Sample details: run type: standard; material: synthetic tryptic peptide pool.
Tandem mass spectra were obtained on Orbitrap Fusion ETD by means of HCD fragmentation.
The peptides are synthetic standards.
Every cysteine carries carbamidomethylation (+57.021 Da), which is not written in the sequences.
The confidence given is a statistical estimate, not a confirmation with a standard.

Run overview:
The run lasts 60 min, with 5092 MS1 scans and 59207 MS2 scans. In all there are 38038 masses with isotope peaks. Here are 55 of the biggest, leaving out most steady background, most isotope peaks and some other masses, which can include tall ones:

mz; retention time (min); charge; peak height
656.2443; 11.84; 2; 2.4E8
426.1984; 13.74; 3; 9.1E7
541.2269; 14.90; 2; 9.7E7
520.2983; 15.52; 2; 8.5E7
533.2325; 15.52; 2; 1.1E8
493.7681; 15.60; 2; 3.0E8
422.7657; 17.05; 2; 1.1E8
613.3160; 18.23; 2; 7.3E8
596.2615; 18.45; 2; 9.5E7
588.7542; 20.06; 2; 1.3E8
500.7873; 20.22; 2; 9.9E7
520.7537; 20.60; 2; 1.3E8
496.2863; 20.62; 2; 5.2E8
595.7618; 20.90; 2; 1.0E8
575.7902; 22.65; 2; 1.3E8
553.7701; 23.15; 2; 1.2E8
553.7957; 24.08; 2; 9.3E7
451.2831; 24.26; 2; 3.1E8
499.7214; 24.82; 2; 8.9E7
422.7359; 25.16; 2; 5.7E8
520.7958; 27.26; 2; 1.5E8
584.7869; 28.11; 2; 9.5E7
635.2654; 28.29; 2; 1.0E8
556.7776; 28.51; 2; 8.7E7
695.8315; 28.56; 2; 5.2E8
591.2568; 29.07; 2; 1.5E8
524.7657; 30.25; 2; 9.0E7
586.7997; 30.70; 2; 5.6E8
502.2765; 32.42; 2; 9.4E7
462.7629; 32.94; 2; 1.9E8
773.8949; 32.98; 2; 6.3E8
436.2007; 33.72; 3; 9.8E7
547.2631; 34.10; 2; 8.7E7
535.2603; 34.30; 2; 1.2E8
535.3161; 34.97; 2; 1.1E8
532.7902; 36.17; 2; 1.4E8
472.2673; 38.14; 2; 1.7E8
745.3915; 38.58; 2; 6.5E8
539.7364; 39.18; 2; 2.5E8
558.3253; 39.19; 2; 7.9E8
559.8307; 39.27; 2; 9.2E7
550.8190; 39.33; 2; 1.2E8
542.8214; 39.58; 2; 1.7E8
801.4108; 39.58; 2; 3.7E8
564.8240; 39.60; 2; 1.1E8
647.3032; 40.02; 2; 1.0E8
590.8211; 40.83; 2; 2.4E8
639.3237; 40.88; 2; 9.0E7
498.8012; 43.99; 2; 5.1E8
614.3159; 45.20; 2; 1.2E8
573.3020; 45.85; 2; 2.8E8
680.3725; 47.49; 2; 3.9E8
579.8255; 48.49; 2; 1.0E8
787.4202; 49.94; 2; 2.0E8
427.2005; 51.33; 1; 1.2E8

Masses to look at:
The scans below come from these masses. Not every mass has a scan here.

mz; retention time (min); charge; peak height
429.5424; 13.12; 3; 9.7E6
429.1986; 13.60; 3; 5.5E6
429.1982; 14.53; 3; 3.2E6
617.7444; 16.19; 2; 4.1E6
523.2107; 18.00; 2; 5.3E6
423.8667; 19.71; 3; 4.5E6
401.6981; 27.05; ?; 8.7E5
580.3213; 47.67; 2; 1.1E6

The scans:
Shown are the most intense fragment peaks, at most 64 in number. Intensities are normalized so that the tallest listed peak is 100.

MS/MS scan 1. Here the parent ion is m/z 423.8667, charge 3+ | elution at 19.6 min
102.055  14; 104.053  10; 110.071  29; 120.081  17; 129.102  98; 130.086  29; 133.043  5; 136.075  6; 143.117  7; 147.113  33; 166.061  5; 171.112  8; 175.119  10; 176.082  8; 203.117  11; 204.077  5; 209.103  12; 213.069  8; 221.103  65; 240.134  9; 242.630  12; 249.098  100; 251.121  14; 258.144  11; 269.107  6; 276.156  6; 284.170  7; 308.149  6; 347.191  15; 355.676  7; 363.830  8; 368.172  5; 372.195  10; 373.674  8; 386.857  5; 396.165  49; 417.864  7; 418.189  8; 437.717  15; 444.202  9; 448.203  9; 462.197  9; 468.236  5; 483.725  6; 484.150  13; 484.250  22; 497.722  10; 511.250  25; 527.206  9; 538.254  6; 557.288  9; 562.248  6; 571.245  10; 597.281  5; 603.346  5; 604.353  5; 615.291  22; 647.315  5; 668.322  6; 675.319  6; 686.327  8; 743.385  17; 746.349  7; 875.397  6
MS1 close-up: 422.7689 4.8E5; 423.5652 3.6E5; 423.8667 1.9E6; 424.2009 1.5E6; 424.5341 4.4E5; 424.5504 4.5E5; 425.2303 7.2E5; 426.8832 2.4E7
Assigned peaks: 147.113 y1 +K, 276.156 y2 +E, 347.191 y3 +A, 484.250 y4 +H, 242.630 y4++, 615.291 y5 +M, 308.149 y5++, 743.385 y6 +K, 372.195 y6++, 437.717 y7++ +M, 511.250 y8++ +F, 386.857 y9+++ +H, 249.098 b2 +(-17.03)-QH, 396.165 b3 +F, 527.206 b4 +M, 497.722 b8++, 562.248 b9++ +E, 129.102 y1-H2O, 130.086 y1-NH3, 258.144 y2-H2O, 597.281 y5-H2O, 221.103 a2, 368.172 a3, 417.864 precursor-H2O+++, 418.189 precursor-NH3+++, 209.103 int(HA), 269.107 int(MH), 468.236 int(KMHA), 538.254 int(FMKM), 102.055 Imm-E, 104.053 Imm-M, 110.071 Imm-H, 120.081 Imm-F
Best candidate: (-17.03)-QHFMKMHAEK [0.99]

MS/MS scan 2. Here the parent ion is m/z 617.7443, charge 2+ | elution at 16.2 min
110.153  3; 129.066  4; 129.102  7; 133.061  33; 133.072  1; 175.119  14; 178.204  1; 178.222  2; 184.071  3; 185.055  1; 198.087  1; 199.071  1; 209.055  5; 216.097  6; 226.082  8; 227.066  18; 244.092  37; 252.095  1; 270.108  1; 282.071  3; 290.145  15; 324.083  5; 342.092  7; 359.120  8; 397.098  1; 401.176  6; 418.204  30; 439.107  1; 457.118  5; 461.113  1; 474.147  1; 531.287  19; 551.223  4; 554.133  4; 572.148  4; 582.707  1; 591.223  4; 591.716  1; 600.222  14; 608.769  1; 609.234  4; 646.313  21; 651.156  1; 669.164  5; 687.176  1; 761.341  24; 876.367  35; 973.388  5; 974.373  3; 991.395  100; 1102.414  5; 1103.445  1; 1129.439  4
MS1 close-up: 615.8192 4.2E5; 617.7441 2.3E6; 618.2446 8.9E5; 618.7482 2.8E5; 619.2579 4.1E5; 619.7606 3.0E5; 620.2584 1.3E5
Assigned peaks: 175.119 y1 +R, 290.145 y2 +D, 418.204 y3 +Q, 531.287 y4 +I, 646.313 y5 +D, 761.341 y6 +D, 876.367 y7 +D, 991.395 y8 +D, 244.092 b2 +DQ, 359.120 b3 +D, 474.147 b4 +D, 401.176 y3-NH3, 973.388 y8-H2O, 974.373 y8-NH3, 551.223 y9-H2O++, 226.082 b2-H2O, 227.066 b2-NH3, 342.092 b3-NH3, 457.118 b4-NH3, 572.148 b5-NH3, 687.176 b6-NH3, 216.097 a2, 609.234 precursor-NH3++, 461.113 int(DDDD)
Best candidate: DQDDDDIQDR [0.99]

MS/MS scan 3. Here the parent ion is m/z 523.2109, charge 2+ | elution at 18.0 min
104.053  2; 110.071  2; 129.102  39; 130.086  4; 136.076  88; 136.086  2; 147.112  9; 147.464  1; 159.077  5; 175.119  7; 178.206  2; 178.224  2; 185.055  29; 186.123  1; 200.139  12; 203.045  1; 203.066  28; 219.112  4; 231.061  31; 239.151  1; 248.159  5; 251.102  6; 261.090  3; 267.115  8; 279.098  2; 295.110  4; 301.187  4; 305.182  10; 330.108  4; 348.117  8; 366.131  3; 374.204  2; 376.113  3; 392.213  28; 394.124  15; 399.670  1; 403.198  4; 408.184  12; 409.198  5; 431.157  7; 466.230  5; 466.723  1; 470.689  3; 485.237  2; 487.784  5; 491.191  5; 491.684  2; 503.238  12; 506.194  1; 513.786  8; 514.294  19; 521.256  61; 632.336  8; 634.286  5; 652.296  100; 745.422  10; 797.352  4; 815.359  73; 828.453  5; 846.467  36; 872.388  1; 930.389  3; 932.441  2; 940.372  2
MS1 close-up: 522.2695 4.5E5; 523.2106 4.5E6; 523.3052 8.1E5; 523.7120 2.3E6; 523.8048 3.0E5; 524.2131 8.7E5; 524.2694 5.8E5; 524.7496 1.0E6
Assigned peaks: 147.112 y1 +K, 248.159 y2 +T, 305.182 y3 +G, 392.213 y4 +S, 521.256 y5 +E, 652.296 y6 +M, 815.359 y7 +Y, 408.184 y7++, 930.389 y8 +D, 231.061 b2 +DD, 394.124 b3 +Y, 129.102 y1-H2O, 130.086 y1-NH3, 374.204 y4-H2O, 634.286 y6-H2O, 797.352 y7-H2O, 399.670 y7-NH3++, 376.113 b3-H2O, 203.066 a2, 366.131 a3, 159.077 int(GT), 251.102 int(DY-CO), 261.090 int(ME), 267.115 int(YM-CO), 279.098 int(DY), 295.110 int(YM), 330.108 int(MES-H2O), 348.117 int(MES), 104.053 Imm-M, 136.076 Imm-Y
Best candidate: DDYMESGTK [0.99]

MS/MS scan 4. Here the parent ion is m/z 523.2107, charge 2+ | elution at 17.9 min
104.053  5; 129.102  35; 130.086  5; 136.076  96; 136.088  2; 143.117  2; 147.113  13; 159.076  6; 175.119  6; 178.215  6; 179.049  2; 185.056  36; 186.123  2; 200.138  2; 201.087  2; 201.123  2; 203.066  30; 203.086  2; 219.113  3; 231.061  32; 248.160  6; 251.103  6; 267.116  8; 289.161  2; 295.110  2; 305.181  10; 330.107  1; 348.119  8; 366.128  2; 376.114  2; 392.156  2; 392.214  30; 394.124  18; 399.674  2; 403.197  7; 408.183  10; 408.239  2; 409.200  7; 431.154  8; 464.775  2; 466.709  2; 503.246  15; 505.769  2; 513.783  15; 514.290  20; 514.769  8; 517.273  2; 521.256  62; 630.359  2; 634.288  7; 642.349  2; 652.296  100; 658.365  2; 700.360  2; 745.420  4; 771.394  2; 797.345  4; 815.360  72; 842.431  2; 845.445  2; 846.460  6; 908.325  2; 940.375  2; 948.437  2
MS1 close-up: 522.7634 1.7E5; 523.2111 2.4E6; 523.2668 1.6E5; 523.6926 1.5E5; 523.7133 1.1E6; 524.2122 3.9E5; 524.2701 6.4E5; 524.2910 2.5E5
Same precursor as scan 3 and at about the same time. Shared peaks include that scan's y1, y2, y3, y4, y5, y6, y7 and y7++.
Assigned peaks: 147.113 y1 +K, 248.160 y2 +T, 305.181 y3 +G, 392.214 y4 +S, 521.256 y5 +E, 652.296 y6 +M, 815.360 y7 +Y, 408.183 y7++, 231.061 b2 +DD, 394.124 b3 +Y, 129.102 y1-H2O, 130.086 y1-NH3, 503.246 y5-H2O, 634.288 y6-H2O, 797.345 y7-H2O, 399.674 y7-NH3++, 376.114 b3-H2O, 203.066 a2, 366.128 a3, 159.076 int(GT), 267.116 int(YM-CO), 295.110 int(YM), 330.107 int(MES-H2O), 348.119 int(MES), 104.053 Imm-M, 136.076 Imm-Y
Best candidate: DDYMESGTK [0.99]

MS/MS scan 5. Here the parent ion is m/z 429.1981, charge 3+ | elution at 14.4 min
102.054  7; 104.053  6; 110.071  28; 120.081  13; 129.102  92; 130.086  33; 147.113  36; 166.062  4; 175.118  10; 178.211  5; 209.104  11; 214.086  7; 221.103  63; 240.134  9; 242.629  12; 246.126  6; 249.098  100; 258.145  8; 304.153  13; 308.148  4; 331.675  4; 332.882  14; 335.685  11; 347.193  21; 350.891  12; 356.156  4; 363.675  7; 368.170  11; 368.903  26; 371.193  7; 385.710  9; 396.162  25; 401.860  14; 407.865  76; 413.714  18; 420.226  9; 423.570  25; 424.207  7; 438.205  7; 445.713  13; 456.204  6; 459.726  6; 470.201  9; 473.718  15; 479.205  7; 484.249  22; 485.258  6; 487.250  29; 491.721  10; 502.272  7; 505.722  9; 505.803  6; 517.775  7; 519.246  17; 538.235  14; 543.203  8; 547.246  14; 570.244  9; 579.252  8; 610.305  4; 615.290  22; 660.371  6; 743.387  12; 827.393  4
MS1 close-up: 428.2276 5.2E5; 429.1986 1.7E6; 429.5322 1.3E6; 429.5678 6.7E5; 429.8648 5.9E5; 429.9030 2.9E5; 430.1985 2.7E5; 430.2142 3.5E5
Compared with scan 1, this peptide measures about 15.99 Da heavier. The peaks in common include that scan's b3, y1, y3, y4, y4++, y5, y5++ and y6. Moved by the same mass, divided by the ion's charge: that scan's b4 to 543.203, b8++ to 505.722, b9++ to 570.244, y7++ to 445.713, y8++ to 519.246.
Assigned peaks: 147.113 y1 +K, 347.193 y3 +AE, 484.249 y4 +H, 242.629 y4++, 615.290 y5 +M, 308.148 y5++, 743.387 y6 +K, 445.713 y7++ +M(+15.99), 519.246 y8++ +F, 249.098 b2 +(-17.03)-QH, 396.162 b3 +F, 543.203 b4 +M(+15.99), 470.201 b7++ +KMH, 505.722 b8++ +A, 570.244 b9++ +E, 129.102 y1-H2O, 130.086 y1-NH3, 258.145 y2-H2O, 413.714 y7-CH4SO++, 487.250 y8-CH4SO++, 479.205 b4-CH4SO, 221.103 a2, 368.170 a3, 407.865 precursor-CH4SO+++, 209.104 int(HA), 102.054 Imm-E, 104.053 Imm-M, 110.071 Imm-H, 120.081 Imm-F, 485.258 y4 M+1
Best candidate: (-17.03)-QHFM(+15.99)KMHAEK [0.99]

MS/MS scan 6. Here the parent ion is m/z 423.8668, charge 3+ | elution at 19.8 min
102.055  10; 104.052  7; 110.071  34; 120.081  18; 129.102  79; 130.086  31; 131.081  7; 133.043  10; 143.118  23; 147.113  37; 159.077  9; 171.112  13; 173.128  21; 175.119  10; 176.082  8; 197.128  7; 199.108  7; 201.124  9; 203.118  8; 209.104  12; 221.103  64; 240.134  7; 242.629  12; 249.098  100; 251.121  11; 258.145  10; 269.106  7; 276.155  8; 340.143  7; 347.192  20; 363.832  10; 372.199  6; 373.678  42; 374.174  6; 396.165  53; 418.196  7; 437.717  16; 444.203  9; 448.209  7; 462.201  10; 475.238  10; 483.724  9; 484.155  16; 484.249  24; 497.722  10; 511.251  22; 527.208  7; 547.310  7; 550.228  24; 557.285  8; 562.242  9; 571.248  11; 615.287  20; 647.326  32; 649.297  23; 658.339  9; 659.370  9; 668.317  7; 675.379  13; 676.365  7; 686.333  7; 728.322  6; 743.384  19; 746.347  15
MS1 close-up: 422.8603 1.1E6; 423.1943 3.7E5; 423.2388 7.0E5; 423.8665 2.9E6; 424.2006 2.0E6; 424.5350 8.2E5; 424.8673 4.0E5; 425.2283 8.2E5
The same precursor as scan 1 and at about the same time. The peaks in common include that scan's y3, y4, y4++, y5, y6, y6++, y7++ and y8++.
Assigned peaks: 147.113 y1 +K, 276.155 y2 +E, 347.192 y3 +A, 484.249 y4 +H, 242.629 y4++, 615.287 y5 +M, 743.384 y6 +K, 372.199 y6++, 437.717 y7++ +M, 511.251 y8++ +F, 249.098 b2 +(-17.03)-QH, 396.165 b3 +F, 527.208 b4 +M, 462.201 b7++ +KMH, 497.722 b8++ +A, 562.242 b9++ +E, 129.102 y1-H2O, 130.086 y1-NH3, 258.145 y2-H2O, 221.103 a2, 418.196 precursor-NH3+++, 209.104 int(HA), 269.106 int(MH), 340.143 int(MHA), 102.055 Imm-E, 104.052 Imm-M, 110.071 Imm-H, 120.081 Imm-F
Best candidate: (-17.03)-QHFMKMHAEK [0.99]

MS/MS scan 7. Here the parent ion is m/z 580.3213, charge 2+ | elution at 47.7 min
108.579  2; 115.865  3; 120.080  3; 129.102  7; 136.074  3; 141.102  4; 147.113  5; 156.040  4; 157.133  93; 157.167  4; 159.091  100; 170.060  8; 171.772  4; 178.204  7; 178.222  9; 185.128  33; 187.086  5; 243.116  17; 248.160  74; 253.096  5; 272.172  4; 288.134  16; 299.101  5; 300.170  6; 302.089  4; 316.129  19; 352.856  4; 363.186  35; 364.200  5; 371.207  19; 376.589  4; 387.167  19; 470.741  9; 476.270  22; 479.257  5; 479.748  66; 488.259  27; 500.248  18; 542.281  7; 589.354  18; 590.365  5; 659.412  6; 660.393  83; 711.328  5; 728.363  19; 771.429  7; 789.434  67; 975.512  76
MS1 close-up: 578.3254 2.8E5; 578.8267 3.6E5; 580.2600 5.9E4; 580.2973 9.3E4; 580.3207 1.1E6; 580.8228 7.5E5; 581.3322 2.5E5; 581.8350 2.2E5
Assigned peaks: 147.113 y1 +K, 248.160 y2 +T, 363.186 y3 +N(+0.98), 476.270 y4 +L, 589.354 y5 +L, 660.393 y6 +A, 789.434 y7 +E, 975.512 y8 +W, 488.259 y8++, 185.128 b2 +AL, 371.207 b3 +W, 500.248 b4 +E, 129.102 y1-H2O, 771.429 y7-H2O, 479.257 y8-H2O++, 479.748 y8-NH3++, 157.133 a2, 272.172 int(LW-CO), 288.134 int(WE-CO), 300.170 int(LW), 316.129 int(WE), 387.167 int(WEA), 159.091 Imm-W, 590.365 y5 M+1
Best candidate: ALWEALLN(+0.98)TK [0.99]

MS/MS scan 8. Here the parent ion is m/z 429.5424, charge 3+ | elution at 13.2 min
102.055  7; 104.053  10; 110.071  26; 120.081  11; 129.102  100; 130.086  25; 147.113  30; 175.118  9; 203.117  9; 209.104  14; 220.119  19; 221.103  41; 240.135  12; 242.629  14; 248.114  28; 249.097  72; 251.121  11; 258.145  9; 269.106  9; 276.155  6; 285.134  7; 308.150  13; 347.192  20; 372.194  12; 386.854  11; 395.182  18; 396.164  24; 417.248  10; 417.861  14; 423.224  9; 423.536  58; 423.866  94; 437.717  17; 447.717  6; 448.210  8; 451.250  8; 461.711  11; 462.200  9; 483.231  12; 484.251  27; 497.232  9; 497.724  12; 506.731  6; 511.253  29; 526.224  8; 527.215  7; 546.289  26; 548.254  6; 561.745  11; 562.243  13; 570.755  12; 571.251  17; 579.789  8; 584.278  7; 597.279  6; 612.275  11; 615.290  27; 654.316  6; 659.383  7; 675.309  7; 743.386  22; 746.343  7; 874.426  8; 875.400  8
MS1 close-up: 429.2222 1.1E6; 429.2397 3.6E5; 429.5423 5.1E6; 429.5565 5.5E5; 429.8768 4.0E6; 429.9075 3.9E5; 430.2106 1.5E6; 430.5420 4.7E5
Compared with scan 6, the neutral mass is about 17.03 Da heavier. The peaks in common include that scan's y3, y4, y4++, y5, y6, y6++, y7++ and y8++. Shifted by that mass, divided by the ion's charge: that scan's b9++ to 570.755.
Assigned peaks: 147.113 y1 +K, 276.155 y2 +E, 347.192 y3 +A, 484.251 y4 +H, 242.629 y4++, 615.290 y5 +M, 308.150 y5++, 743.386 y6 +K, 372.194 y6++, 874.426 y7 +M, 437.717 y7++, 511.253 y8++ +F, 386.854 y9+++ +H, 570.755 b9++, 129.102 y1-H2O, 130.086 y1-NH3, 258.145 y2-H2O, 597.279 y5-H2O, 248.114 b2-H2O, 249.097 b2-NH3, 395.182 b3-H2O, 396.164 b3-NH3, 526.224 b4-H2O, 654.316 b5-H2O, 461.711 b7-H2O++, 462.200 b7-NH3++, 497.232 b8-H2O++, 497.724 b8-NH3++, 562.243 b9-NH3++, 423.536 precursor-H2O+++, 423.866 precursor-NH3+++, 209.104 int(HA), 269.106 int(MH), 285.134 int(HF), 102.055 Imm-E, 104.053 Imm-M, 110.071 Imm-H, 120.081 Imm-F, 571.251 b9++ M+1
Best candidate: QHFMKMHAEK [0.99]

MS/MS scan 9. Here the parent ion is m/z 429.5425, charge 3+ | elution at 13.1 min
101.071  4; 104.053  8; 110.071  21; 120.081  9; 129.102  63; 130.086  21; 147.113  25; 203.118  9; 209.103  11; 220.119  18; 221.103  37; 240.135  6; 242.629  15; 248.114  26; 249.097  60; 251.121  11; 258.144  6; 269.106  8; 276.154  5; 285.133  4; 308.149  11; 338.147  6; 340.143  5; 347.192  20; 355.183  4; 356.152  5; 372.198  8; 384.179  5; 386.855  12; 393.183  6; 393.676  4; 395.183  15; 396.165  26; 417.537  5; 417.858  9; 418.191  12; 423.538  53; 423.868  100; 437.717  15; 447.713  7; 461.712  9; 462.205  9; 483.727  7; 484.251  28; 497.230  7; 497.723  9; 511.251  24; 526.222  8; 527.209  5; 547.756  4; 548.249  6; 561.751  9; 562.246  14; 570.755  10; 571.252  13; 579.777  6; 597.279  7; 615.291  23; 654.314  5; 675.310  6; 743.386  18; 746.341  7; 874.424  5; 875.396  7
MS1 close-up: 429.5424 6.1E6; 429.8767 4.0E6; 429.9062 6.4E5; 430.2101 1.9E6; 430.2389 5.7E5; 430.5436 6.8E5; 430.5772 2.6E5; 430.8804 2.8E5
Same precursor as scan 8 and at about the same time. Recurring here: scan 8's y5, y5++, y6, y6++, y7, y7++, y8++ and y9+++.
Assigned peaks: 147.113 y1 +K, 276.154 y2 +E, 347.192 y3 +A, 484.251 y4 +H, 242.629 y4++, 615.291 y5 +M, 308.149 y5++, 743.386 y6 +K, 372.198 y6++, 874.424 y7 +M, 437.717 y7++, 511.251 y8++ +F, 579.777 y9++ +H, 386.855 y9+++, 570.755 b9++, 129.102 y1-H2O, 130.086 y1-NH3, 258.144 y2-H2O, 597.279 y5-H2O, 248.114 b2-H2O, 249.097 b2-NH3, 395.183 b3-H2O, 396.165 b3-NH3, 526.222 b4-H2O, 527.209 b4-NH3, 654.314 b5-H2O, 393.183 b6-H2O++, 393.676 b6-NH3++, 461.712 b7-H2O++, 462.205 b7-NH3++, 497.230 b8-H2O++, 497.723 b8-NH3++, 561.751 b9-H2O++, 562.246 b9-NH3++, 101.071 a1, 423.538 precursor-H2O+++, 423.868 precursor-NH3+++, 209.103 int(HA), 269.106 int(MH), 285.133 int(HF), 338.147 int(HAE), 340.143 int(MHA), 104.053 Imm-M, 110.071 Imm-H, 120.081 Imm-F, 571.252 b9++ M+1
Best candidate: QHFMKMHAEK [0.99]

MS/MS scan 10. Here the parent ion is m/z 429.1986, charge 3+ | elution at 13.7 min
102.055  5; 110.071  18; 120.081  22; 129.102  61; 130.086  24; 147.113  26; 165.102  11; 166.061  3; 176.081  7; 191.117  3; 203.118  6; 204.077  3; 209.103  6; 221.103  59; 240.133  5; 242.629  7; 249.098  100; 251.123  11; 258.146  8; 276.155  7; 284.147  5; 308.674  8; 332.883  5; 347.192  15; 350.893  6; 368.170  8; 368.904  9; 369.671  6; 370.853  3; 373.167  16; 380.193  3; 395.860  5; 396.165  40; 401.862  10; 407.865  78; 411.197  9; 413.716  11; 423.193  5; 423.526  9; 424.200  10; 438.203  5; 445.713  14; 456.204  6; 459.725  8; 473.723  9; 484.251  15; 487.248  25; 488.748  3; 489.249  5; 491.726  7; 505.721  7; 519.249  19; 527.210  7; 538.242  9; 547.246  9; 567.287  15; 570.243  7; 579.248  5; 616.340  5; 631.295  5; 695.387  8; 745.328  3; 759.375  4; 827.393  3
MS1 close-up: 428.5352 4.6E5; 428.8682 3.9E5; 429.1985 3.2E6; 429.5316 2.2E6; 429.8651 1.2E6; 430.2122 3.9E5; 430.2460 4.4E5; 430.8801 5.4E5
The same precursor as scan 5. A modification may sit on another residue here, which would move the fragments between the two sites. Recurring here: scan 5's b8++, b9++, y1, y3, y4, y4++, y7++ and y8++.
Assigned peaks: 147.113 y1 +K, 276.155 y2 +E, 347.192 y3 +A, 484.251 y4 +H, 242.629 y4++, 631.295 y5 +M(+15.99), 759.375 y6 +K, 380.193 y6++, 445.713 y7++ +M, 519.249 y8++ +F, 249.098 b2 +(-17.03)-QH, 396.165 b3 +F, 527.210 b4 +M, 505.721 b8++, 570.243 b9++ +E, 129.102 y1-H2O, 130.086 y1-NH3, 258.146 y2-H2O, 567.287 y5-CH4SO, 695.387 y6-CH4SO, 413.716 y7-CH4SO++, 487.248 y8-CH4SO++, 221.103 a2, 368.170 a3, 407.865 precursor-CH4SO+++, 423.193 precursor-H2O+++, 423.526 precursor-NH3+++, 209.103 int(HA), 102.055 Imm-E, 110.071 Imm-H, 120.081 Imm-F
Best candidate: (-17.03)-QHFMKM(+15.99)HAEK [0.99]

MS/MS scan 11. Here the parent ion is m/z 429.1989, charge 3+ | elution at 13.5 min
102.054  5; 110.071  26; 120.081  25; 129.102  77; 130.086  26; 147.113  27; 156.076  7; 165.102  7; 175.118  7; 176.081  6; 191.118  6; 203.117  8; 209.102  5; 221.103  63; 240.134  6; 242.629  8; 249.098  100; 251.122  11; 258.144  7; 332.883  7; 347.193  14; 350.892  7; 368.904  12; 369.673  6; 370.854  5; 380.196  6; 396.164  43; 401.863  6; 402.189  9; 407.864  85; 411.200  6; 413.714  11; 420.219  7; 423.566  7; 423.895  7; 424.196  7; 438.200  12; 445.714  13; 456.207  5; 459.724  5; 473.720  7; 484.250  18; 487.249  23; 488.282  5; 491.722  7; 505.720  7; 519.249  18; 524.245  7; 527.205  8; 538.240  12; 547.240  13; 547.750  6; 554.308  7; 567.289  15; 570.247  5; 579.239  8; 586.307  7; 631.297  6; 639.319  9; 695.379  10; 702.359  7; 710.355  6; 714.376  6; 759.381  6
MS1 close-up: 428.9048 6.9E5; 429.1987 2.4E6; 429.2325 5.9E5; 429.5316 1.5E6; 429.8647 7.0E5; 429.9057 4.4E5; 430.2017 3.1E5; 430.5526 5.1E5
The same precursor as scan 10 and at about the same time. Recurring here: scan 10's y1, y3, y4, y4++, y6, y6++, y7++ and y8++.
Assigned peaks: 147.113 y1 +K, 347.193 y3 +AE, 484.250 y4 +H, 242.629 y4++, 759.381 y6 +KM(+15.99), 380.196 y6++, 445.714 y7++ +M, 519.249 y8++ +F, 249.098 b2 +(-17.03)-QH, 396.164 b3 +F, 527.205 b4 +M, 505.720 b8++, 570.247 b9++ +E, 129.102 y1-H2O, 130.086 y1-NH3, 258.144 y2-H2O, 567.289 y5-CH4SO, 695.379 y6-CH4SO, 413.714 y7-CH4SO++, 487.249 y8-CH4SO++, 221.103 a2, 407.864 precursor-CH4SO+++, 209.102 int(HA), 102.054 Imm-E, 110.071 Imm-H, 120.081 Imm-F
Best candidate: (-17.03)-QHFMKM(+15.99)HAEK [0.99]

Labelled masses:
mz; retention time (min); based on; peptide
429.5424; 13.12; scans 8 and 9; QHFMKMHAEK
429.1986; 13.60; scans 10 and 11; (-17.03)-QHFMKM(+15.99)HAEK
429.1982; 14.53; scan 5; (-17.03)-QHFM(+15.99)KMHAEK
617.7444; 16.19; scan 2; DQDDDDIQDR
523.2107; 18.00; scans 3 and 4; DDYMESGTK
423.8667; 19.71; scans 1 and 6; (-17.03)-QHFMKMHAEK
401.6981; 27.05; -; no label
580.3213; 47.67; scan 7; ALWEALLN(+0.98)TK